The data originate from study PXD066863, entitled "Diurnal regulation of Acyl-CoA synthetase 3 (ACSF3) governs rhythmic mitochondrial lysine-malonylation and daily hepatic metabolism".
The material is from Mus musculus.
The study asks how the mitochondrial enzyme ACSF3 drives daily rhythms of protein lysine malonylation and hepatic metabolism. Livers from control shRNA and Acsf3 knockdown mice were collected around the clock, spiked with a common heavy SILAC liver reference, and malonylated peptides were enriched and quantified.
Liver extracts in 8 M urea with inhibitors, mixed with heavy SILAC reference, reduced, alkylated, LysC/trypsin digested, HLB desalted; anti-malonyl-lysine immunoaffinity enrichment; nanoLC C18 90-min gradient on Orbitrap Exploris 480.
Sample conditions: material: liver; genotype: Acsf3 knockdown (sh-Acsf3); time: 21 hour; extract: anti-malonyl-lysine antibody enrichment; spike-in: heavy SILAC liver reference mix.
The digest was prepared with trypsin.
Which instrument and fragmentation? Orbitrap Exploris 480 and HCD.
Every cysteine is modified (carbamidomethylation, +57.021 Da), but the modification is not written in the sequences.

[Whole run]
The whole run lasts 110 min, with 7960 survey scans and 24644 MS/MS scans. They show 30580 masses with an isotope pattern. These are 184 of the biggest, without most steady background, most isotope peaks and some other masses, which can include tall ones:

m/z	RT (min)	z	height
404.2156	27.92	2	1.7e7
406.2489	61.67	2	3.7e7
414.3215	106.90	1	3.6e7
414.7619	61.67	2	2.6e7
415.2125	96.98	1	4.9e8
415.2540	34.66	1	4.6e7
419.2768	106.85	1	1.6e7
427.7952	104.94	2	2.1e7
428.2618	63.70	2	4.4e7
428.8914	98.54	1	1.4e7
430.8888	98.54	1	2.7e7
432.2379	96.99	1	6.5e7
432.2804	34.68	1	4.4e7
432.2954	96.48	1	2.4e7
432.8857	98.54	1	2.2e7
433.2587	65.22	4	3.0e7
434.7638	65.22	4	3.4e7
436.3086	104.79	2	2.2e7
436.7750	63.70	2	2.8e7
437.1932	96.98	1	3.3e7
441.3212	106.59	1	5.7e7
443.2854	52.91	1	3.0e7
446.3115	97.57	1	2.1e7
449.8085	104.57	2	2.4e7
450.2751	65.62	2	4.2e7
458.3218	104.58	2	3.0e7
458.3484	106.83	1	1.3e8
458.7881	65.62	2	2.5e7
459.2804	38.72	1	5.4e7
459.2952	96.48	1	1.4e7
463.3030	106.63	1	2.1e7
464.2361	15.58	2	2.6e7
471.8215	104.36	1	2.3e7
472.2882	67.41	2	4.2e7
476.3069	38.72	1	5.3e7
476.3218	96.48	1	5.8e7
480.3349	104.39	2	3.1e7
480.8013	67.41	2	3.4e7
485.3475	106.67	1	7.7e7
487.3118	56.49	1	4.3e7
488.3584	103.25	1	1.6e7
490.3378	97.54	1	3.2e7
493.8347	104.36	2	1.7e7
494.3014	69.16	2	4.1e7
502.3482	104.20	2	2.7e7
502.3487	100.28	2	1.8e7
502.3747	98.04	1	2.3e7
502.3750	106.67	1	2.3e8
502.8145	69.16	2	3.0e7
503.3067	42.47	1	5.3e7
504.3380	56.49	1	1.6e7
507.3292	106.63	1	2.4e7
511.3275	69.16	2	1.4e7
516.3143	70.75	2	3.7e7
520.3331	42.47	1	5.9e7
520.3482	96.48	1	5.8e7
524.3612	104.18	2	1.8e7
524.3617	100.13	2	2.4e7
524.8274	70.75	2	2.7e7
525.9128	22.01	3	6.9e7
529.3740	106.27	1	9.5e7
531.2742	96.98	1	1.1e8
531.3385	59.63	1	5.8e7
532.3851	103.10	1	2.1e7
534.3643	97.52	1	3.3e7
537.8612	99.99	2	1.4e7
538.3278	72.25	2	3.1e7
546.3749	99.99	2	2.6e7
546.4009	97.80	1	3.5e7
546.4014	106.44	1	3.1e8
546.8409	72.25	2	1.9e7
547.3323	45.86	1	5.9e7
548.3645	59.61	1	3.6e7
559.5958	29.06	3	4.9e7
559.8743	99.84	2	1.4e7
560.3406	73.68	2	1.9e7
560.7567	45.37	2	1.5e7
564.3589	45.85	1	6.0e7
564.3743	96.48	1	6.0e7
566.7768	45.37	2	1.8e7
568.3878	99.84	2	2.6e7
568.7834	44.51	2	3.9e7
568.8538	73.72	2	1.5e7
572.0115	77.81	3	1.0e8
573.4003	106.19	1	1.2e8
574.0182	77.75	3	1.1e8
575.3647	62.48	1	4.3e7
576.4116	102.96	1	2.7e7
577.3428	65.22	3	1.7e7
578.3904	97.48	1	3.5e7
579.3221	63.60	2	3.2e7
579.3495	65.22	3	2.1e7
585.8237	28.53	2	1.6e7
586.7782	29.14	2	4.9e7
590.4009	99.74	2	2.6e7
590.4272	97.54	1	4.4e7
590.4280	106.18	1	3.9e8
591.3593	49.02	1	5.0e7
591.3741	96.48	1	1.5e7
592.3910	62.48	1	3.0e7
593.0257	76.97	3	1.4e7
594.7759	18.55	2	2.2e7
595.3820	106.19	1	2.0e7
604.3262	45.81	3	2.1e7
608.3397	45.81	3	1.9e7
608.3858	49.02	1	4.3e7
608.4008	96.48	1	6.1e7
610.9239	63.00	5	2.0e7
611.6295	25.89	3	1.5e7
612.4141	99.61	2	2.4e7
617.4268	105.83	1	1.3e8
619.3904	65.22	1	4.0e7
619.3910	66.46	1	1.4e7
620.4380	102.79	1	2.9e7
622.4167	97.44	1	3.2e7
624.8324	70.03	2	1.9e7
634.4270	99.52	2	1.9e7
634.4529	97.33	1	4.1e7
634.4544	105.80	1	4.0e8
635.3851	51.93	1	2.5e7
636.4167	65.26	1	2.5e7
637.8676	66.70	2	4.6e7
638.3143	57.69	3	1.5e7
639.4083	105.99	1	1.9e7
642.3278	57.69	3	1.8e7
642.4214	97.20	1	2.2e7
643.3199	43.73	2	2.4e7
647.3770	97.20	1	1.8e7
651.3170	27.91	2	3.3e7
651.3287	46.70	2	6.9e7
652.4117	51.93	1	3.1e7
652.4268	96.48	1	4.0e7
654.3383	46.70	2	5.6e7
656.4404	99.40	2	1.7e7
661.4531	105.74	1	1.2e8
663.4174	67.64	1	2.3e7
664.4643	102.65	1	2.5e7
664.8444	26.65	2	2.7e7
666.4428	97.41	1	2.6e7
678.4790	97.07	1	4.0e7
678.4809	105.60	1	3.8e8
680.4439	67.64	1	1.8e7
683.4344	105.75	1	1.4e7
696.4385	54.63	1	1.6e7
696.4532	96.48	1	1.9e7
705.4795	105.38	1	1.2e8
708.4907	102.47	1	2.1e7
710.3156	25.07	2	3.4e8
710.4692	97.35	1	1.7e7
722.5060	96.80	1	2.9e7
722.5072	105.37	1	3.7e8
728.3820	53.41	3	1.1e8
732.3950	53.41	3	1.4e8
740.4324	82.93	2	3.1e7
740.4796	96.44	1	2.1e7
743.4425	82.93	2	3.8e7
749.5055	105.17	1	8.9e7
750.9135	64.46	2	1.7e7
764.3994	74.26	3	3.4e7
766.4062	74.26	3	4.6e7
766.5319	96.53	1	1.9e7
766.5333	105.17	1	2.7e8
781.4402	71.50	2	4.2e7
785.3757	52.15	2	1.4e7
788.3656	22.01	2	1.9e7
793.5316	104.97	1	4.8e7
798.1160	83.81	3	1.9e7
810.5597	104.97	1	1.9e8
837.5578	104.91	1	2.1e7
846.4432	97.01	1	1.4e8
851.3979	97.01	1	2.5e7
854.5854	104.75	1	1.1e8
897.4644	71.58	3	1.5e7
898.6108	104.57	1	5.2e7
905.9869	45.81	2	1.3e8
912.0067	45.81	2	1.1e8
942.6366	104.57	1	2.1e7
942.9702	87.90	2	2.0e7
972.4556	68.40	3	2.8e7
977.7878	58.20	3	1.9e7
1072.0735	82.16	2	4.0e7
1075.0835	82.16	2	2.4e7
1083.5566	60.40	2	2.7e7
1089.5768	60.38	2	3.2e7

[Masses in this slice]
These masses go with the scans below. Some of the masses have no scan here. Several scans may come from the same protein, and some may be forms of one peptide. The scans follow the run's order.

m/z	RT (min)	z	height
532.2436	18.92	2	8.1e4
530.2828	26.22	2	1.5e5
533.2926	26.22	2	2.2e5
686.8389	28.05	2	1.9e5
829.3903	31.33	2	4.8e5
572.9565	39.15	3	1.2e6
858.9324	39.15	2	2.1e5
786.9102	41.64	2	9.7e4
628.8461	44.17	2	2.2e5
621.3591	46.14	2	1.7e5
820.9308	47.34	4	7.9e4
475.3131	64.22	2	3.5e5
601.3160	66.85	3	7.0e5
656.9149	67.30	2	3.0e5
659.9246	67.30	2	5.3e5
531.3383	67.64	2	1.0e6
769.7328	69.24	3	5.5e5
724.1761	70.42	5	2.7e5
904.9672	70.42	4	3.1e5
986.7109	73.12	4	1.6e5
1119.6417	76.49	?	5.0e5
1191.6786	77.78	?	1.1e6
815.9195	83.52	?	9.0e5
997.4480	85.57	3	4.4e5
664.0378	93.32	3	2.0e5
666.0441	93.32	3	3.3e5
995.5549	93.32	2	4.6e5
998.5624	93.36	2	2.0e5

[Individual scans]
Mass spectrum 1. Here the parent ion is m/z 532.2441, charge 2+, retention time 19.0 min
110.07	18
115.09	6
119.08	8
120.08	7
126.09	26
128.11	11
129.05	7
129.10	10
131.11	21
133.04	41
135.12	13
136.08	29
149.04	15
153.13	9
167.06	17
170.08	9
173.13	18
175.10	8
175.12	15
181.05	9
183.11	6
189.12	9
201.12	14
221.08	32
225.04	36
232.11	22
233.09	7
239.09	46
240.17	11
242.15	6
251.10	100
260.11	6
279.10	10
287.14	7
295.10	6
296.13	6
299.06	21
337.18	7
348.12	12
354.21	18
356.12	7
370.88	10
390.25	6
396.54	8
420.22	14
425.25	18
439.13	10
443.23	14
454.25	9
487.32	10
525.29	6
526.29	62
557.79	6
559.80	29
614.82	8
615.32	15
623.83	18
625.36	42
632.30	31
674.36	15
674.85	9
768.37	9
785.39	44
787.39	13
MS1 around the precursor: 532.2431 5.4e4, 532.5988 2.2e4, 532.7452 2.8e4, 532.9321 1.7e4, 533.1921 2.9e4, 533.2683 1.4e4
Explained peaks: 153.13 (y1) | 240.17 (y2) | 354.21 (y3) | 425.25 (y4) | 526.29 (y5) | 625.36 (y6) | 785.39 (y7) | 279.10 (b2) | 439.13 (b3) | 135.12 (y1-H2O) | 337.18 (y3-NH3) | 768.37 (y7-NH3) | 251.10 (a2) | 287.14 (int. TAN) | 133.04 (immonium C(cam)) | 136.08 (immonium Y)
Interpretation: DYCVTANSK(+6)
Certainty: confident, 99%
Could also be: n/a

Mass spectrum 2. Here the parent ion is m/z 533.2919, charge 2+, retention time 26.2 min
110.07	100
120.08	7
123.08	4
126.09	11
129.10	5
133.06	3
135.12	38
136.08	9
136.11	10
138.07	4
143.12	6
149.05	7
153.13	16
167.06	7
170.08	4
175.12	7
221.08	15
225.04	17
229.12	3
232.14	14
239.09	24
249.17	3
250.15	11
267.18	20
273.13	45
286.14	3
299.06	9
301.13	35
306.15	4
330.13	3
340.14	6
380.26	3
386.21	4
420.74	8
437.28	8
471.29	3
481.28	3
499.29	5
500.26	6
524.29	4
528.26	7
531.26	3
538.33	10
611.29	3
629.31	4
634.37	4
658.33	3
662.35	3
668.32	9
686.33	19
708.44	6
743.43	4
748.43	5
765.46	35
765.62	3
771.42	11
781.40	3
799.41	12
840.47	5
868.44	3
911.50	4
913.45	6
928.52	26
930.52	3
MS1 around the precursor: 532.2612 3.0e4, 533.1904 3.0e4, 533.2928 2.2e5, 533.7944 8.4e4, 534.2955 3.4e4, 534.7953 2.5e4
Explained peaks: 153.13 (y1) | 267.18 (y2) | 380.26 (y3) | 437.28 (y4) | 538.33 (y5) | 708.44 (y7) | 765.46 (y8) | 928.52 (y9) | 301.13 (b2) | 528.26 (b5) | 629.31 (b6) | 686.33 (b7) | 799.41 (b8) | 913.45 (b9) | 135.12 (y1-H2O) | 136.11 (y1-NH3) | 249.17 (y2-H2O) | 250.15 (y2-NH3) | 748.43 (y8-NH3) | 911.50 (y9-NH3) | 340.14 (b3-H2O) | 611.29 (b6-H2O) | 306.15 (b6-H2O++) | 668.32 (b7-H2O) | 781.40 (b8-H2O) | 273.13 (a2) | 500.26 (a5) | 658.33 (a7) | 771.42 (a8) | 524.29 (precursor-H2O++) | 386.21 (int. TGLN) | 110.07 (immonium H) | 136.08 (immonium Y)
Interpretation: HYGGLTGLNK(+6)
Certainty: confident, 99%
Could also be: n/a

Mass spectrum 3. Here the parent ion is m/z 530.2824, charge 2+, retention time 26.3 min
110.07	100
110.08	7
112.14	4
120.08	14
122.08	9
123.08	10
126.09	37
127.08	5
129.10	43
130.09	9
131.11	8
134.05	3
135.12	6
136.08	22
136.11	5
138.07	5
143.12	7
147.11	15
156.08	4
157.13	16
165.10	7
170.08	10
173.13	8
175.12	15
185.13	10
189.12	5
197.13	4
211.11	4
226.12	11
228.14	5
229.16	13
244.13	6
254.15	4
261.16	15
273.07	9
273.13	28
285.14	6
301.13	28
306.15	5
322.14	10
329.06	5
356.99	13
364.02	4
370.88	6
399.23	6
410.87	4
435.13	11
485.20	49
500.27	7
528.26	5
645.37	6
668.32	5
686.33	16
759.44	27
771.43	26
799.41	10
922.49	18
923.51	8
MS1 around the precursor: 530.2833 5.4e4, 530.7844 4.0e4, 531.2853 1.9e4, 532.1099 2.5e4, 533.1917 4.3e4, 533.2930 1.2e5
Against scan 2, this peptide measures about 6.02 Da lighter. The peaks in common include that scan's b2, b5, b7 and b8. Shifted by that mass: scan 2's y1 to 147.11, y2 to 261.16, y8 to 759.44, y9 to 922.49.
Explained peaks: 147.11 (y1) | 261.16 (y2) | 759.44 (y8) | 922.49 (y9) | 301.13 (b2) | 528.26 (b5) | 686.33 (b7) | 799.41 (b8) | 129.10 (y1-H2O) | 130.09 (y1-NH3) | 244.13 (y2-NH3) | 306.15 (b6-H2O++) | 668.32 (b7-H2O) | 273.13 (a2) | 228.14 (int. LN) | 110.07 (immonium H) | 136.08 (immonium Y)
Interpretation: HYGGLTGLNK
Certainty: confident, 99%
Could also be: n/a

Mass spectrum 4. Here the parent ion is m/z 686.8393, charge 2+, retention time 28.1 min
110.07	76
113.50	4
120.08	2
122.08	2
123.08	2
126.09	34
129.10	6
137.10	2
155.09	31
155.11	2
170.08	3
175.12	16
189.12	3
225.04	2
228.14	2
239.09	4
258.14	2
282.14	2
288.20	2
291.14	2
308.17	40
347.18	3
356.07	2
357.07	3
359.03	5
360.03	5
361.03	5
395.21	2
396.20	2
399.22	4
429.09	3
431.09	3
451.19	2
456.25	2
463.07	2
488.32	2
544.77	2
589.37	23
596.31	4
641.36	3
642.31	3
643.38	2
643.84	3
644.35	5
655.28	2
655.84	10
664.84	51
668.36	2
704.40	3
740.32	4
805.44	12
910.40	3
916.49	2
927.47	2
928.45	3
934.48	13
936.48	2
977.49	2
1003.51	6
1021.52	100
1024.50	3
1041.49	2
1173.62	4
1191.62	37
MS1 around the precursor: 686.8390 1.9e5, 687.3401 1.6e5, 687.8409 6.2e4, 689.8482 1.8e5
Explained peaks: 175.12 (y1) | 288.20 (y2) | 488.32 (y4) | 589.37 (y5) | 704.40 (y6) | 805.44 (y7) | 934.48 (y8) | 1021.52 (y9) | 1003.51 (y9-H2O) | 110.07 (immonium H)
Interpretation: HK(mal)SETDTSLIR
Certainty: confident, 99%
Could also be: n/a

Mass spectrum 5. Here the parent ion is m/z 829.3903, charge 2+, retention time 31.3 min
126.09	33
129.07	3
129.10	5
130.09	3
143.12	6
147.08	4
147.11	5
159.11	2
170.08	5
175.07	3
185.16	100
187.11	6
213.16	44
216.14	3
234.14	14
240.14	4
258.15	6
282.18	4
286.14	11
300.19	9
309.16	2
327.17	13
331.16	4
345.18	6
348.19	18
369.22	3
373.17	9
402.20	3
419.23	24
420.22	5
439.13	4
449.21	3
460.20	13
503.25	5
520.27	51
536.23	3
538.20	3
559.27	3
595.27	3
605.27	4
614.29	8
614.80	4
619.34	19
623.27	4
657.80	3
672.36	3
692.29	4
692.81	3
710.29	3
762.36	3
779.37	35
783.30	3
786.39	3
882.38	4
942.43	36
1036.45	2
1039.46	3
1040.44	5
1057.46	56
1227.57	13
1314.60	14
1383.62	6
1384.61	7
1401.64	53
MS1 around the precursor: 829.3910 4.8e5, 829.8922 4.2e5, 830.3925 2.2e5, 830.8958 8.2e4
Explained peaks: 147.11 (y1) | 234.14 (y2) | 348.19 (y3) | 419.23 (y4) | 520.27 (y5) | 619.34 (y6) | 779.37 (y7) | 942.43 (y8) | 1057.46 (y9) | 213.16 (b2) | 300.19 (b3) | 129.10 (y1-H2O) | 130.09 (y1-NH3) | 216.14 (y2-H2O) | 331.16 (y3-NH3) | 402.20 (y4-NH3) | 503.25 (y5-NH3) | 1040.44 (y9-NH3) | 282.18 (b3-H2O) | 369.22 (b4-H2O) | 185.16 (a2) | 147.08 (int. SS-CO) | 159.11 (int. VS-CO) | 175.07 (int. SS) | 187.11 (int. VS) | 439.13 (int. DYC)
Interpretation: IVSSK(mal)DYCVTANSK
Certainty: confident, 99%
Could also be: n/a

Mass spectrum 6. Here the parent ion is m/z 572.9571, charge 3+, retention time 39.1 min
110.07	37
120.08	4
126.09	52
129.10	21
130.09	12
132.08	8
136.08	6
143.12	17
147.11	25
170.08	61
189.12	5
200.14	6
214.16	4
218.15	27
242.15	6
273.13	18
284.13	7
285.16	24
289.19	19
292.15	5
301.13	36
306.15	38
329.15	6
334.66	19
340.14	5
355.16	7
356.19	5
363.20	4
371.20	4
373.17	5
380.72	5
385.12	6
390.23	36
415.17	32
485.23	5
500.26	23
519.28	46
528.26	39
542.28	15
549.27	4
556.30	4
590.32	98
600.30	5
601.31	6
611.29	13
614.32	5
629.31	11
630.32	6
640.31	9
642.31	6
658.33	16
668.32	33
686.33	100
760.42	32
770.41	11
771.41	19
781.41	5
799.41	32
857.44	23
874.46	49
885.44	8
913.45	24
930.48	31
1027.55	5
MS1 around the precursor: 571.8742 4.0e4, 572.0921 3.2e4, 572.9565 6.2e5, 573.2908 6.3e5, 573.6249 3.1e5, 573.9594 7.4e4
Relative to scan 3, this peptide measures about 657.30 Da heavier. Recurring here: that scan's b2, b5, b7, b8 and y1.
Explained peaks: 147.11 (y1) | 218.15 (y2) | 289.19 (y3) | 390.23 (y4) | 519.28 (y5) | 590.32 (y6) | 301.13 (b2) | 415.17 (b4) | 528.26 (b5) | 629.31 (b6) | 686.33 (b7) | 799.41 (b8) | 913.45 (b9) | 129.10 (y1-H2O) | 130.09 (y1-NH3) | 200.14 (y2-H2O) | 340.14 (b3-H2O) | 611.29 (b6-H2O) | 306.15 (b6-H2O++) | 668.32 (b7-H2O) | 334.66 (b7-H2O++) | 273.13 (a2) | 500.26 (a5) | 601.31 (a6) | 658.33 (a7) | 771.41 (a8) | 285.16 (int. GLN) | 329.15 (int. NK(mal)) | 373.17 (int. AETA) | 110.07 (immonium H) | 136.08 (immonium Y)
Interpretation: HYGGLTGLNK(mal)AETAAK
Certainty: confident, 99%
Could also be: n/a

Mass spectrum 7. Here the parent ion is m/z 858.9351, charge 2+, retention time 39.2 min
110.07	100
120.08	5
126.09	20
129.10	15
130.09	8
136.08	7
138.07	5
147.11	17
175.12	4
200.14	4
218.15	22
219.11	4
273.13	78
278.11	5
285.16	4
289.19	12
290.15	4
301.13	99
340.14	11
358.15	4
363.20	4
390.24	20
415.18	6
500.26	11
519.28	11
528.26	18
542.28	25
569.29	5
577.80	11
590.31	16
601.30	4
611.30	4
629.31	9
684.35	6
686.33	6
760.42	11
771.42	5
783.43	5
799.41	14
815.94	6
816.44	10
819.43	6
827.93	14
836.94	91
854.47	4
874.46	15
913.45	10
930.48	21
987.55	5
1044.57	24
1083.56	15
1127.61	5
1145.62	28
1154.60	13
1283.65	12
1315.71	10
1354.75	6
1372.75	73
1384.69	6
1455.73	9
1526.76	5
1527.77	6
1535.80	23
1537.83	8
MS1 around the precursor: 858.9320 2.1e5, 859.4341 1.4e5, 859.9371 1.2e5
The same neutral mass as scan 6, at another charge and at about the same time. Recurring here: that scan's b8, b9, y1, y2, y3, y4, y5 and y6.
Explained peaks: 147.11 (y1) | 218.15 (y2) | 289.19 (y3) | 390.24 (y4) | 519.28 (y5) | 590.31 (y6) | 301.13 (b2) | 358.15 (b3) | 415.18 (b4) | 528.26 (b5) | 629.31 (b6) | 686.33 (b7) | 799.41 (b8) | 913.45 (b9) | 129.10 (y1-H2O) | 130.09 (y1-NH3) | 200.14 (y2-H2O) | 340.14 (b3-H2O) | 611.30 (b6-H2O) | 273.13 (a2) | 500.26 (a5) | 771.42 (a8) | 278.11 (int. YGG) | 285.16 (int. GLN) | 110.07 (immonium H) | 136.08 (immonium Y)
Interpretation: HYGGLTGLNK(mal)AETAAK
Certainty: confident, 99%
Could also be: n/a

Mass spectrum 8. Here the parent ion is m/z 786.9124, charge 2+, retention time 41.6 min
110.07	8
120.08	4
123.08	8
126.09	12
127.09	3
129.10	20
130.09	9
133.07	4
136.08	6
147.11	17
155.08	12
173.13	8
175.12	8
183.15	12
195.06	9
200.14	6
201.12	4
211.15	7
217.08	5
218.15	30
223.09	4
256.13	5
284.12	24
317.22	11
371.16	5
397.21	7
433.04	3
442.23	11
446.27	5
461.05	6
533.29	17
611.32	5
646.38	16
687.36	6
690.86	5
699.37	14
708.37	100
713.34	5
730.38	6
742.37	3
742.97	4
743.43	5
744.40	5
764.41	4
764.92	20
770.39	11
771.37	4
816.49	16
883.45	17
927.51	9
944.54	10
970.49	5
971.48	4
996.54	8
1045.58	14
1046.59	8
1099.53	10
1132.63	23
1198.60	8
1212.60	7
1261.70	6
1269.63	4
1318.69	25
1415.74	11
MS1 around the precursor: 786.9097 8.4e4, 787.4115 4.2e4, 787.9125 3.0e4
Explained peaks: 147.11 (y1) | 218.15 (y2) | 317.22 (y3) | 446.27 (y4) | 533.29 (y5) | 646.38 (y6) | 730.38 (y13++) | 211.15 (b2) | 397.21 (b4) | 713.34 (b7) | 129.10 (y1-H2O) | 130.09 (y1-NH3) | 200.14 (y2-H2O) | 201.12 (y2-NH3) | 183.15 (a2) | 284.12 (int. PGE) | 371.16 (int. PGES)
Interpretation: IPGESTQK(mal)LSEVAK
Certainty: confident, 99%
Could also be: n/a

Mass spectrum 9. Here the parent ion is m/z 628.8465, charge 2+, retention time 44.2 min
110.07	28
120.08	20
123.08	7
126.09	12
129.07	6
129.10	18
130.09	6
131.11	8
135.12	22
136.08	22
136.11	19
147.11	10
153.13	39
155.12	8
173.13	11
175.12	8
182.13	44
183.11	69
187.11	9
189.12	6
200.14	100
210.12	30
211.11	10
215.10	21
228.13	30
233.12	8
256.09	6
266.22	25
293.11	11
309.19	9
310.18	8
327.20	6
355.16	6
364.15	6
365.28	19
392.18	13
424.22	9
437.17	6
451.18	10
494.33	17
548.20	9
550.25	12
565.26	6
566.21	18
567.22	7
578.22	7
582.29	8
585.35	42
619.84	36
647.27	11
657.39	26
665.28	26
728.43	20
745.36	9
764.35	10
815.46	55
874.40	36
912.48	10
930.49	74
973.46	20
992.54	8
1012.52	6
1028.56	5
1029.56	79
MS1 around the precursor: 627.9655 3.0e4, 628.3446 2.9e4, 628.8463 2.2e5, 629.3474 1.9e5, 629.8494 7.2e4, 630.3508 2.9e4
Explained peaks: 153.13 (y1) | 266.22 (y2) | 365.28 (y3) | 494.33 (y4) | 657.39 (y5) | 728.43 (y6) | 815.46 (y7) | 930.49 (y8) | 1029.56 (y9) | 228.13 (b2) | 327.20 (b3) | 135.12 (y1-H2O) | 136.11 (y1-NH3) | 912.48 (y8-H2O) | 1012.52 (y9-NH3) | 210.12 (b2-H2O) | 211.11 (b2-NH3) | 309.19 (b3-H2O) | 310.18 (b3-NH3) | 424.22 (b4-H2O) | 582.29 (b6-H2O) | 745.36 (b7-H2O) | 874.40 (b8-H2O) | 973.46 (b9-H2O) | 200.14 (a2) | 619.84 (precursor-H2O++) | 187.11 (int. VD-CO) | 215.10 (int. VD) | 293.11 (int. YE) | 364.15 (int. AYE) | 392.18 (int. YEV) | 437.17 (int. DSAY) | 451.18 (int. SAYE) | 136.08 (immonium Y)
Interpretation: QVVDSAYEVIK(+6)
Certainty: confident, 99%
Could also be: n/a

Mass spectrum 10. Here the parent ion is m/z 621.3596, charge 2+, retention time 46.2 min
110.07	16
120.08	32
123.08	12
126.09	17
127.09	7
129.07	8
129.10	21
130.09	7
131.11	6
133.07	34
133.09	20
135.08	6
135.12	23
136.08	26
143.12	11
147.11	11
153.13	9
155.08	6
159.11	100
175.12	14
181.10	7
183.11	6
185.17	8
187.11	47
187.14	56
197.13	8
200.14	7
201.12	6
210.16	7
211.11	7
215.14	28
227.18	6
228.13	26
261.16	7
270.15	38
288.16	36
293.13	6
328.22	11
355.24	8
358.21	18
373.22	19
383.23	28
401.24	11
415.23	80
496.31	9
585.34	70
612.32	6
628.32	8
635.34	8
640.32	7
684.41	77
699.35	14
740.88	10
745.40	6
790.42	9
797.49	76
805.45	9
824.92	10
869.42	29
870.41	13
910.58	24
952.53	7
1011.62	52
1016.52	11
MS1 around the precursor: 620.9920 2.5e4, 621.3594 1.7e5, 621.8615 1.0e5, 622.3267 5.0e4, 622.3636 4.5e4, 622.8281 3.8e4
Explained peaks: 147.11 (y1) | 261.16 (y2) | 358.21 (y3) | 415.23 (y4) | 187.11 (b2) | 288.16 (b3) | 401.24 (b4) | 129.10 (y1-H2O) | 130.09 (y1-NH3) | 270.15 (b3-H2O) | 383.23 (b4-H2O) | 496.31 (b5-H2O) | 159.11 (a2) | 328.22 (int. TLL)
Interpretation: SVTLLVK(mal)GPNK
Certainty: confident, 99%
Could also be: n/a

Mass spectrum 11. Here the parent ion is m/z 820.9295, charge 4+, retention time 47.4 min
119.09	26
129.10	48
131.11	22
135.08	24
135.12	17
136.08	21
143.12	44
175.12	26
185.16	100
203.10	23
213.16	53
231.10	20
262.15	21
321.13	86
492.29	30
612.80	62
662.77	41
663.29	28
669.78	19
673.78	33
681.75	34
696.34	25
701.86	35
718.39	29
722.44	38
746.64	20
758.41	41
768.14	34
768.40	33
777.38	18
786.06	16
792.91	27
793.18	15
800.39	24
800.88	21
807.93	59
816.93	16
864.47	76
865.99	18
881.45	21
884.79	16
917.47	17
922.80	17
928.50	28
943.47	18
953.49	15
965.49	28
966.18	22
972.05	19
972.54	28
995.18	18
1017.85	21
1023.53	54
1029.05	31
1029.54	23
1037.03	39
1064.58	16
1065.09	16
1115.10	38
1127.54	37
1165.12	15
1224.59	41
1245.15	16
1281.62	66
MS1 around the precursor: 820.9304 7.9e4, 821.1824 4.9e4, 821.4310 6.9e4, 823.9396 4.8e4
Explained peaks: 175.12 (y1) | 262.15 (y2) | 701.86 (y13++) | 758.41 (y14++) | 807.93 (y15++) | 864.47 (y16++) | 972.05 (y18++) | 1029.05 (y19++) | 1064.58 (y20++) | 1115.10 (y21++) | 922.80 (y25+++) | 965.49 (y26+++) | 1023.53 (y28+++) | 213.16 (b2) | 1224.59 (b11) | 612.80 (b11++) | 777.38 (b14++) | 185.16 (a2) | 136.08 (immonium Y)
Interpretation: IVSSKDYCVTANSKLVIITAGARQQEGESR
Certainty: probable, 90%
Could also be: n/a

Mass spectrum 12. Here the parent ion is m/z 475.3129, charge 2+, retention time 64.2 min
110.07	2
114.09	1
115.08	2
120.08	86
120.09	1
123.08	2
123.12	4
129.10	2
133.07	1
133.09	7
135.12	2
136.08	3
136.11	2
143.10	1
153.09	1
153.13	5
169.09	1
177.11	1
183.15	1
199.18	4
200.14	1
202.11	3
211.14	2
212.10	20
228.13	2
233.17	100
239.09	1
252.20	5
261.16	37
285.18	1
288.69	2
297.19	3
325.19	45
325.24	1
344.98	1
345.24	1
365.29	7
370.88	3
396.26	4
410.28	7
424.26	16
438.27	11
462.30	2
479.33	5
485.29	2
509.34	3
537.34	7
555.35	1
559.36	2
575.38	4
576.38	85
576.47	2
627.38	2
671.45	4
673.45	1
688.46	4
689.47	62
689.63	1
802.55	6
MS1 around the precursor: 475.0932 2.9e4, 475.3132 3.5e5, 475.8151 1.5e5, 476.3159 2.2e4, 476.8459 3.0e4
Explained peaks: 153.13 (y1) | 252.20 (y2) | 365.29 (y3) | 479.33 (y4) | 576.38 (y5) | 288.69 (y5++) | 689.47 (y6) | 345.24 (y6++) | 802.55 (y7) | 261.16 (b2) | 135.12 (y1-H2O) | 136.11 (y1-NH3) | 462.30 (y4-NH3) | 559.36 (y5-NH3) | 233.17 (a2) | 183.15 (int. IP-CO) | 200.14 (int. NI-CO) | 211.14 (int. IP) | 212.10 (int. PN) | 228.13 (int. NI) | 325.19 (int. IPN) | 424.26 (int. PNIV) | 438.27 (int. IIPN) | 120.08 (immonium F)
Interpretation: FIIPNIVK(+6)
Certainty: confident, 99%
Could also be: n/a

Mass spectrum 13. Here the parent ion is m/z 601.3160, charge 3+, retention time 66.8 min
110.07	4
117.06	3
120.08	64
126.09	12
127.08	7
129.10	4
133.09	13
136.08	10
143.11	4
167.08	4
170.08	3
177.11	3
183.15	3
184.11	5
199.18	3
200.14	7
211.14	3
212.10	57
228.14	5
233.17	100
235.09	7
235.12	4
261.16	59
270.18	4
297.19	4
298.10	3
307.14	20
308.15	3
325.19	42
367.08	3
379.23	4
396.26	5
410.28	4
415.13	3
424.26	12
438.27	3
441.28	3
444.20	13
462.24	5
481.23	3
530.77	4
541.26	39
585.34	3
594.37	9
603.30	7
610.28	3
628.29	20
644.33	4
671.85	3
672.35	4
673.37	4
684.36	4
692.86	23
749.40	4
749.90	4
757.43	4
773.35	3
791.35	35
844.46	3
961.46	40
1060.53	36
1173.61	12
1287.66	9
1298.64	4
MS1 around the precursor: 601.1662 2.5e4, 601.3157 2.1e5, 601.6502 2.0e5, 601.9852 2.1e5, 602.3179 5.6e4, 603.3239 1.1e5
Explained peaks: 307.14 (y2) | 444.20 (y3) | 541.26 (y4) | 628.29 (y5) | 791.35 (y6) | 261.16 (b2) | 585.34 (b5) | 129.10 (y1-H2O) | 610.28 (y5-H2O) | 233.17 (a2) | 183.15 (int. IP-CO) | 184.11 (int. PN-CO) | 200.14 (int. NI-CO) | 211.14 (int. IP) | 212.10 (int. PN) | 228.14 (int. NI) | 235.12 (int. PH) | 325.19 (int. IPN) | 424.26 (int. PNIV) | 438.27 (int. IIPN) | 110.07 (immonium H) | 120.08 (immonium F) | 136.08 (immonium Y)
Interpretation: FIIPNIVK(mal)YSPHCK
Certainty: confident, 99%
Could also be: n/a

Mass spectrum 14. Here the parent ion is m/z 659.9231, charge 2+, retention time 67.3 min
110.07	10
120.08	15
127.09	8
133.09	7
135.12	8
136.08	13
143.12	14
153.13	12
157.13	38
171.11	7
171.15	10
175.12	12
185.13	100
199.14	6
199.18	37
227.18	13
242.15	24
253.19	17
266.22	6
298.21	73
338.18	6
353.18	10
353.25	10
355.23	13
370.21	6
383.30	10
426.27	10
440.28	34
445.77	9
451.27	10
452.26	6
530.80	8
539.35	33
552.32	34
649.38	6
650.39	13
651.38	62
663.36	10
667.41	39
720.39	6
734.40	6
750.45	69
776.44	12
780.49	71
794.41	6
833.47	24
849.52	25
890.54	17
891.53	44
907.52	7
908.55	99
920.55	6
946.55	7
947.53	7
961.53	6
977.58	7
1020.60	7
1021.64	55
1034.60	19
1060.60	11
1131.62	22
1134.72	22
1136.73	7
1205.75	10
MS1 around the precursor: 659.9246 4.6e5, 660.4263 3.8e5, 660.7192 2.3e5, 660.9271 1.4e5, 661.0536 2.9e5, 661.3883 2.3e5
Explained peaks: 153.13 (y1) | 266.22 (y2) | 353.25 (y3) | 440.28 (y4) | 667.41 (y6) | 908.55 (y8) | 1021.64 (y9) | 1134.72 (y10) | 1205.75 (y11) | 185.13 (b2) | 298.21 (b3) | 539.35 (b5) | 780.49 (b7) | 135.12 (y1-H2O) | 650.39 (y6-NH3) | 890.54 (y8-H2O) | 891.53 (y8-NH3) | 445.77 (y8-H2O++) | 157.13 (a2) | 199.18 (int. LI-CO) | 227.18 (int. LI) | 242.15 (int. IQ) | 355.23 (int. LIQ) | 370.21 (int. QLQ) | 426.27 (int. ALIQ)
Interpretation: LALIQLQVSSIK(+6)
Certainty: confident, 99%
Could also be: n/a

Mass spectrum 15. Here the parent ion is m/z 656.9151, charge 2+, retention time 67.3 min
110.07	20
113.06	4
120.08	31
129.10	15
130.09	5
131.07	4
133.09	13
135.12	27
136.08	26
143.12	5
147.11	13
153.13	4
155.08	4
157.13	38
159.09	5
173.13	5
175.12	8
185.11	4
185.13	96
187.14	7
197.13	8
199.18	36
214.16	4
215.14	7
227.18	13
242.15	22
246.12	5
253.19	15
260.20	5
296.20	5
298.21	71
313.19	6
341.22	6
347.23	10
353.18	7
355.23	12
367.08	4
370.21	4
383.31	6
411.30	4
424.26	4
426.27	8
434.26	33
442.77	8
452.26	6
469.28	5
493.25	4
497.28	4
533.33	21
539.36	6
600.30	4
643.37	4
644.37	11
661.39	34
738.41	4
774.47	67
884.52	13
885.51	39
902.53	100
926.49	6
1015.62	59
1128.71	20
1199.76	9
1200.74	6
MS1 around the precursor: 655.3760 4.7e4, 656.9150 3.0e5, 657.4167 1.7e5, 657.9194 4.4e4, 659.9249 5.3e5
Against scan 14, this peptide measures about 6.02 Da lighter. Recurring here: that scan's b2, b3 and b5. Shifted by that mass: that scan's y1 to 147.11, y2 to 260.20, y3 to 347.23, y4 to 434.26, y6 to 661.39.
Explained peaks: 147.11 (y1) | 260.20 (y2) | 347.23 (y3) | 434.26 (y4) | 533.33 (y5) | 661.39 (y6) | 774.47 (y7) | 902.53 (y8) | 1015.62 (y9) | 1128.71 (y10) | 185.13 (b2) | 298.21 (b3) | 411.30 (b4) | 539.36 (b5) | 129.10 (y1-H2O) | 130.09 (y1-NH3) | 643.37 (y6-H2O) | 644.37 (y6-NH3) | 884.52 (y8-H2O) | 885.51 (y8-NH3) | 442.77 (y8-H2O++) | 157.13 (a2) | 383.31 (a4) | 199.18 (int. LI-CO) | 214.16 (int. IQ-CO) | 227.18 (int. LI) | 242.15 (int. IQ) | 341.22 (int. LQV) | 355.23 (int. LIQ) | 370.21 (int. QLQ) | 426.27 (int. ALIQ) | 469.28 (int. QLQV)
Interpretation: LALIQLQVSSIK
Certainty: confident, 99%
Could also be: n/a

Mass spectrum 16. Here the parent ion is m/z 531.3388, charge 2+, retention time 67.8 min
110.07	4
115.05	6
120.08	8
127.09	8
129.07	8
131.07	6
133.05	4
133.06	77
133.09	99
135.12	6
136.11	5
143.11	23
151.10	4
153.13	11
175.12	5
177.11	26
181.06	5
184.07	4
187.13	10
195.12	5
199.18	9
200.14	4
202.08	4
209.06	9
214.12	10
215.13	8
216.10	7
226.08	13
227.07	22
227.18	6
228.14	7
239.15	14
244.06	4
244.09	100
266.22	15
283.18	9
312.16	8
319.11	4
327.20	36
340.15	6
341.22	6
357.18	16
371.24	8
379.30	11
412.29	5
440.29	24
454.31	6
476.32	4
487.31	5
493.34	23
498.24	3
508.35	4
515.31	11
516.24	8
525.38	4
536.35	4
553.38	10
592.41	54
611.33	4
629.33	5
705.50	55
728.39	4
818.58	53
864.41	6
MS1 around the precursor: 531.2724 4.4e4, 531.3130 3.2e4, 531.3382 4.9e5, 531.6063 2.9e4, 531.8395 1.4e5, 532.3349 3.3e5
Explained peaks: 153.13 (y1) | 266.22 (y2) | 379.30 (y3) | 493.34 (y4) | 592.41 (y5) | 705.50 (y6) | 818.58 (y7) | 244.09 (b2) | 357.18 (b3) | 135.12 (y1-H2O) | 136.11 (y1-NH3) | 476.32 (y4-NH3) | 226.08 (b2-H2O) | 227.07 (b2-NH3) | 340.15 (b3-NH3) | 216.10 (a2) | 199.18 (int. LI-CO) | 200.14 (int. NL-CO) | 214.12 (int. VN) | 227.18 (int. LI) | 228.14 (int. NL) | 327.20 (int. IVN) | 341.22 (int. NLL) | 440.29 (int. LIVN) | 454.31 (int. QLIV)
Interpretation: DQLIVNLLK(+6)
Certainty: confident, 99%
Could also be: n/a

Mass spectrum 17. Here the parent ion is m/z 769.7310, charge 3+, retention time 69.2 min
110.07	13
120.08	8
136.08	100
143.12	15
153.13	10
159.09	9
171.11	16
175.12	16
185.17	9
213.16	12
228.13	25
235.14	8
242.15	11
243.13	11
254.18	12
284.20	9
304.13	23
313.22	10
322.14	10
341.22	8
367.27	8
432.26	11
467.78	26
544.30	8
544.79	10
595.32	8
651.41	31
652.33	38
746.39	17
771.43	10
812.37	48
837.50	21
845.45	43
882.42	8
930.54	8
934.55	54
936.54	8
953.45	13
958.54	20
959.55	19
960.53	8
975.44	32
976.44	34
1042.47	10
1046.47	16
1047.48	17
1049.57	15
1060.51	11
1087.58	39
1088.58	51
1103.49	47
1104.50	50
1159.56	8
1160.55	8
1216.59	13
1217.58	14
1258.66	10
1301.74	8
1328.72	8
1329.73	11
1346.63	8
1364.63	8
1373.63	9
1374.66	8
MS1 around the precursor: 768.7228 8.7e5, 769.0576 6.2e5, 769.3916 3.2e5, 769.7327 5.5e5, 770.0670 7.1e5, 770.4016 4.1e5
Explained peaks: 153.13 (y1) | 254.18 (y2) | 367.27 (y3) | 651.41 (y6) | 837.50 (y7) | 934.55 (y8) | 467.78 (y8++) | 1049.57 (y9) | 322.14 (b3) | 1159.56 (b11) | 304.13 (b3-H2O) | 1042.47 (b10-H2O) | 341.22 (int. QVL) | 110.07 (immonium H) | 136.08 (immonium Y) | 159.09 (immonium W) | 1160.55 (b11 isotope)
Interpretation: ASYVAWGHSTVVDPWGQVLTK(+6)
Certainty: probable, 90%
Could also be: n/a

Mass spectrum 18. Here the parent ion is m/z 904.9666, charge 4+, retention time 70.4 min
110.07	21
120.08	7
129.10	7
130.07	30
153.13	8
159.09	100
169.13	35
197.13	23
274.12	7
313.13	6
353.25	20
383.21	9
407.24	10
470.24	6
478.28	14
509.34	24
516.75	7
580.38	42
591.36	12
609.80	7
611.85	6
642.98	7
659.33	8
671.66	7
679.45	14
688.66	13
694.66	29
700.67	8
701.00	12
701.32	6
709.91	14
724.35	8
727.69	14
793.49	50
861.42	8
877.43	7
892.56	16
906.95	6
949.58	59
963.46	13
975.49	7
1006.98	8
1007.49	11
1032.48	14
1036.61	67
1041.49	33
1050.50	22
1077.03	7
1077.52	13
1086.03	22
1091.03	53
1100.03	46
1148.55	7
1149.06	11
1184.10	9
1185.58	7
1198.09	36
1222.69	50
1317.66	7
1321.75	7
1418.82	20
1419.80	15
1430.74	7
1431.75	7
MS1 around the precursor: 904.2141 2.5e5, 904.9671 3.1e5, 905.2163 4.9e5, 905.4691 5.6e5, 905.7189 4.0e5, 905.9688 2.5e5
Explained peaks: 153.13 (y1) | 353.25 (y3) | 509.34 (y5) | 580.38 (y6) | 679.45 (y7) | 793.49 (y8) | 892.56 (y9) | 949.58 (y10) | 1036.61 (y11) | 1222.69 (y12) | 611.85 (y12++) | 1321.75 (y13) | 1418.82 (y14) | 709.91 (y14++) | 407.24 (b4) | 478.28 (b5) | 591.36 (b6) | 975.49 (b9) | 516.75 (b10++) | 609.80 (b11++) | 1317.66 (b12) | 659.33 (b12++) | 1430.74 (b13) | 877.43 (b16++) | 963.46 (b18++) | 1006.98 (b19++) | 671.66 (b19+++) | 1050.50 (b20++) | 700.67 (b20+++) | 1100.03 (b21++) | 1148.55 (b22++) | 1198.09 (b23++) | 1041.49 (b20-H2O++) | 1091.03 (b21-H2O++) | 169.13 (int. VP-CO) | 197.13 (int. VP) | 274.12 (int. WS) | 383.21 (int. PVW) | 470.24 (int. PVWS) | 110.07 (immonium H) | 159.09 (immonium W) | 701.00 (b20+++ isotope) | 1149.06 (b22++ isotope) | 1431.75 (b13 isotope)
Interpretation: LGVHALSCHGWVLGEHGDSSVPVWSGVNVAGVSLK(+6)
Certainty: confident, 99%
Could also be: n/a

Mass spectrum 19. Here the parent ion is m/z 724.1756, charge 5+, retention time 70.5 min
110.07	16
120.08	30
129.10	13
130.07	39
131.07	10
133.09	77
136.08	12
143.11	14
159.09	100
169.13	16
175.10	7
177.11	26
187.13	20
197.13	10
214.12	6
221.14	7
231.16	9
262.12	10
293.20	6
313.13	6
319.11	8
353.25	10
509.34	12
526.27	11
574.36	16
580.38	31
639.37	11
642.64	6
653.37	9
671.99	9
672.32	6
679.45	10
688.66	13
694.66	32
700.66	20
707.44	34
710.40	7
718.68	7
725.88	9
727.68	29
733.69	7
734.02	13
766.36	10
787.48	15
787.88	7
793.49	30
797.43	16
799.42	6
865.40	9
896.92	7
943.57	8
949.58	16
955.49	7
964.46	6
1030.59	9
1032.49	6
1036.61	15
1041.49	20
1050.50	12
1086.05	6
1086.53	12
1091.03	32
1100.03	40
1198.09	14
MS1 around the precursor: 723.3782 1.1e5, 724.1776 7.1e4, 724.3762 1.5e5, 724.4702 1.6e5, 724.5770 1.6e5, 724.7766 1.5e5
The same neutral mass as scan 18, in a different charge state and at about the same time. Recurring here: that scan's b23++, y3, y5, y6, y7, y8, y10 and y11.
Explained peaks: 353.25 (y3) | 509.34 (y5) | 580.38 (y6) | 679.45 (y7) | 793.49 (y8) | 949.58 (y10) | 1036.61 (y11) | 642.64 (b18+++) | 1050.50 (b20++) | 700.66 (b20+++) | 1100.03 (b21++) | 733.69 (b21+++) | 1198.09 (b23++) | 1041.49 (b20-H2O++) | 1091.03 (b21-H2O++) | 110.07 (immonium H) | 159.09 (immonium W) | 734.02 (b21+++ isotope)
Interpretation: LGVHALSCHGWVLGEHGDSSVPVWSGVNVAGVSLK(+6)
Certainty: probable, 90%
Could also be: n/a

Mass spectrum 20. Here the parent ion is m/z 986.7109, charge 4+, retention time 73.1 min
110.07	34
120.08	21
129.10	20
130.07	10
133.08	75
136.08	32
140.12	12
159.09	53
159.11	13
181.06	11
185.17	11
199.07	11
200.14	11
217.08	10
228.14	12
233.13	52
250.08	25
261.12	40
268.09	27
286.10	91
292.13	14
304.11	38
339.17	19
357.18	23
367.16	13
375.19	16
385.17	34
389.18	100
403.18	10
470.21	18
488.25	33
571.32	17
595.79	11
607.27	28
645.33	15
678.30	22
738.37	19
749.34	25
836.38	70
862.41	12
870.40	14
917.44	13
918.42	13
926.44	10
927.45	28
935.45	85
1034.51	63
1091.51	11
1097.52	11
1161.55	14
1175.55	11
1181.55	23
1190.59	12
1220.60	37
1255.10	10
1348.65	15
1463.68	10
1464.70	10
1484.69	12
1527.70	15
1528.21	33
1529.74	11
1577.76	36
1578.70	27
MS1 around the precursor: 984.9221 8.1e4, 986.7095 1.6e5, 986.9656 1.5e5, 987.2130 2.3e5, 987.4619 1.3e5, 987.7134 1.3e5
Explained peaks: 470.21 (y3) | 607.27 (y4) | 678.30 (y5) | 749.34 (y6) | 836.38 (y7) | 935.45 (y8) | 1034.51 (y9) | 1220.60 (y10) | 1348.65 (y11) | 1463.68 (y12) | 1527.70 (y27++) | 217.08 (b2) | 304.11 (b3) | 403.18 (b4) | 129.10 (y1-H2O) | 917.44 (y8-H2O) | 918.42 (y8-NH3) | 199.07 (b2-H2O) | 286.10 (b3-H2O) | 385.17 (b4-H2O) | 1175.55 (b22-NH3++) | 375.19 (a4) | 200.14 (int. QV-CO) | 228.14 (int. QV) | 233.13 (int. PY-CO) | 261.12 (int. PY) | 292.13 (int. YQ) | 389.18 (int. PYQ) | 488.25 (int. VPYQ) | 110.07 (immonium H) | 120.08 (immonium F) | 136.08 (immonium Y) | 159.09 (immonium W) | 1528.21 (y27++ isotope)
Interpretation: ESSVPYQVSLNAGYHFCGGSLINDQWVVSAAHCYK
Certainty: probable, 90%
Could also be: n/a

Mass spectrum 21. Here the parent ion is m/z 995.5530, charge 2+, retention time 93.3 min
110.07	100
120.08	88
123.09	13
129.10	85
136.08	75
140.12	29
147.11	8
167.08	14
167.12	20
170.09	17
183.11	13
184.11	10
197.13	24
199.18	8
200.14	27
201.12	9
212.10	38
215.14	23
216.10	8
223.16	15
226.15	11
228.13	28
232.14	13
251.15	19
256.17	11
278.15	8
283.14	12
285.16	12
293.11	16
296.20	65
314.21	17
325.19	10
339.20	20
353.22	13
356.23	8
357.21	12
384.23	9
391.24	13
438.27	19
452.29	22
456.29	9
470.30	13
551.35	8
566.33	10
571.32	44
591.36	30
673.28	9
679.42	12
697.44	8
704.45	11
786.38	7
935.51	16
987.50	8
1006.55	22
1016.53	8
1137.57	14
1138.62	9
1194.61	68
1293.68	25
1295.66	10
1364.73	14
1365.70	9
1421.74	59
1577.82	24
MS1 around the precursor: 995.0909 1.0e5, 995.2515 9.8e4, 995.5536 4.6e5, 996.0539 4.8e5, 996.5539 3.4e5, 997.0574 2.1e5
Explained peaks: 147.11 (y1) | 278.15 (y2) | 391.24 (y3) | 591.36 (y5) | 704.45 (y6) | 935.51 (y8) | 1006.55 (y9) | 1137.57 (y10) | 1194.61 (y11) | 1293.68 (y12) | 1364.73 (y13) | 1421.74 (y14) | 1577.82 (y16) | 215.14 (b2) | 314.21 (b3) | 470.30 (b5) | 129.10 (y1-H2O) | 197.13 (b2-H2O) | 296.20 (b3-H2O) | 452.29 (b5-H2O) | 551.35 (b6-H2O) | 679.42 (b8-H2O) | 228.13 (int. VGA) | 256.17 (int. VVG) | 285.16 (int. GVGA) | 357.21 (int. TVVG)
Interpretation: ITVVGVGAVGMACAISILMK
Certainty: confident, 99%
Could also be: n/a

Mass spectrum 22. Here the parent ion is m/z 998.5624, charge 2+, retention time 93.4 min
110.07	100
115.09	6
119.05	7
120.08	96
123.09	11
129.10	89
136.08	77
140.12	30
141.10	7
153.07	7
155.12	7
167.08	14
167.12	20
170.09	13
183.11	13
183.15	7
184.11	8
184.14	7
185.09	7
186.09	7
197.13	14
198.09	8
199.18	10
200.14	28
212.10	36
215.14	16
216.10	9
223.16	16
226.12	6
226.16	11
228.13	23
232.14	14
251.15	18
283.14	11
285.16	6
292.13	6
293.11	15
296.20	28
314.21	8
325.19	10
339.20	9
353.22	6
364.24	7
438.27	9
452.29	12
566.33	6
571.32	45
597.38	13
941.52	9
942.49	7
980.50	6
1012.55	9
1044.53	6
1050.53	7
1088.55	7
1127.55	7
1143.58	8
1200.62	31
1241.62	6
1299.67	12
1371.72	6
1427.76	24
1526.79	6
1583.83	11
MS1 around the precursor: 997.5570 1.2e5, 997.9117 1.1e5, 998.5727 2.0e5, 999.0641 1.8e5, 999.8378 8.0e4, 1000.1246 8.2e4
Compared with scan 21, this peptide measures about 6.02 Da heavier. Shared peaks include that scan's b2 and b3. Moved by the same mass: that scan's y5 to 597.38, y8 to 941.52, y9 to 1012.55, y10 to 1143.58, y11 to 1200.62.
Explained peaks: 597.38 (y5) | 941.52 (y8) | 1012.55 (y9) | 1143.58 (y10) | 1200.62 (y11) | 1299.67 (y12) | 1427.76 (y14) | 1526.79 (y15) | 1583.83 (y16) | 215.14 (b2) | 314.21 (b3) | 197.13 (b2-H2O) | 296.20 (b3-H2O) | 452.29 (b5-H2O)
Interpretation: ITVVGVGAVGMACAISILMK(+6)
Certainty: confident, 99%
Could also be: n/a

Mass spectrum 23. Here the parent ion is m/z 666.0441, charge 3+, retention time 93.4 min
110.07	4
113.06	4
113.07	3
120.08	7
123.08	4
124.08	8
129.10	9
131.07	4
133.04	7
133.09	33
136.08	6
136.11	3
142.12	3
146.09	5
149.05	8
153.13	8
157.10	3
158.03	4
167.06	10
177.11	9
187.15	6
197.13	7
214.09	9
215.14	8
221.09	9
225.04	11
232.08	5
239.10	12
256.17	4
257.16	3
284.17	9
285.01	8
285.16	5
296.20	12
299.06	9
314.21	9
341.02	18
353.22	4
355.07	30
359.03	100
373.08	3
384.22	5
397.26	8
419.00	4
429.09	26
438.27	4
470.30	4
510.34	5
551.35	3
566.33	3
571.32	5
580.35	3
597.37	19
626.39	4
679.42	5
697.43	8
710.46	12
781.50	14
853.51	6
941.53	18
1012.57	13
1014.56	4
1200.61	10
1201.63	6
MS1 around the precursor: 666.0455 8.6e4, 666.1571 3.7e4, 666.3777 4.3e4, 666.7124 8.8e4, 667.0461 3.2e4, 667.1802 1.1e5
Same neutral mass as scan 22, in a different charge state and at about the same time. The peaks in common include scan 22's b2, b3, y5, y8 and y9.
Explained peaks: 153.13 (y1) | 284.17 (y2) | 397.26 (y3) | 510.34 (y4) | 597.37 (y5) | 710.46 (y6) | 781.50 (y7) | 941.53 (y8) | 1012.57 (y9) | 215.14 (b2) | 314.21 (b3) | 470.30 (b5) | 626.39 (b7) | 697.43 (b8) | 853.51 (b10) | 136.11 (y1-NH3) | 580.35 (y5-NH3) | 197.13 (b2-H2O) | 296.20 (b3-H2O) | 551.35 (b6-H2O) | 679.42 (b8-H2O) | 187.15 (a2) | 256.17 (int. VVG) | 285.16 (int. GVGA) | 133.04 (immonium C(cam))
Interpretation: ITVVGVGAVGMACAISILMK(+6)
Certainty: confident, 99%
Could also be: n/a

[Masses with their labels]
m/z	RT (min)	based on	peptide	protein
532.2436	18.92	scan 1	DYCVTANSK(+6)	Ldha
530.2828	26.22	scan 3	HYGGLTGLNK	Pgam2 (or a close relative)
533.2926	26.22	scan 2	HYGGLTGLNK(+6)	Pgam2 (or a close relative)
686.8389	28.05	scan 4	HK(mal)SETDTSLIR	Cct6a
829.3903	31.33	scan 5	IVSSK(mal)DYCVTANSK	Ldha
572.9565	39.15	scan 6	HYGGLTGLNK(mal)AETAAK	Pgam2 (or a close relative)
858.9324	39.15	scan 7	HYGGLTGLNK(mal)AETAAK	Pgam2 (or a close relative)
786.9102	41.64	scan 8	IPGESTQK(mal)LSEVAK	Nit2
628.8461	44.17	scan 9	QVVDSAYEVIK(+6)	Ldha
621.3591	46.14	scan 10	SVTLLVK(mal)GPNK	Cct6a (or a close relative)
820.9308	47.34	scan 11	IVSSKDYCVTANSKLVIITAGARQQEGESR	Ldha
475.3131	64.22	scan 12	FIIPNIVK(+6)	Ldha
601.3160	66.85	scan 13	FIIPNIVK(mal)YSPHCK	Ldha
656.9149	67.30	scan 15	LALIQLQVSSIK	Nit2
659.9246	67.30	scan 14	LALIQLQVSSIK(+6)	Nit2
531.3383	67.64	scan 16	DQLIVNLLK(+6)	Ldha
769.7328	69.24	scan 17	ASYVAWGHSTVVDPWGQVLTK(+6)	Nit2
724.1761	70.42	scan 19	LGVHALSCHGWVLGEHGDSSVPVWSGVNVAGVSLK(+6)	Ldha
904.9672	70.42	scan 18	LGVHALSCHGWVLGEHGDSSVPVWSGVNVAGVSLK(+6)	Ldha
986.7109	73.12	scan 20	ESSVPYQVSLNAGYHFCGGSLINDQWVVSAAHCYK	Prss2
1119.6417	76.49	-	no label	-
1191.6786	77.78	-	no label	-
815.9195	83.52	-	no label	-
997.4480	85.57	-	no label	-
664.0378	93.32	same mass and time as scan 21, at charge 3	ITVVGVGAVGMACAISILMK	Ldha
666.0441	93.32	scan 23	ITVVGVGAVGMACAISILMK(+6)	Ldha
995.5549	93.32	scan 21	ITVVGVGAVGMACAISILMK	Ldha
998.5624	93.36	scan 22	ITVVGVGAVGMACAISILMK(+6)	Ldha

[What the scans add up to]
- Scans 1, 5, 9, 11, 12, 13, 16, 18, 19, 21, 22 and 23: 9 peptides of L-lactate dehydrogenase A chain (Ldha, P06151). These scans cover residues 6-14, 23-42, 77-106, 119-132, 178-212 and 233-243 of its 332 residues.
- Scans 2, 3, 6 and 7: 2 peptides of Phosphoglycerate mutase 2 (Pgam2, O70250). These scans cover residues 91-106 of its 253 residues. Each could also come from a close relative.
- Scans 4 and 10: 2 peptides of T-complex protein 1 subunit zeta (Cct6a, P80317). These scans cover residues 198-208 and 371-381 of its 531 residues. 1 of the peptides could also come from a close relative.
- Scans 8, 14, 15 and 17: 3 peptides of Omega-amidase NIT2 (Nit2, Q9JHW2). These scans cover residues 6-17, 61-74 and 214-234 of its 276 residues.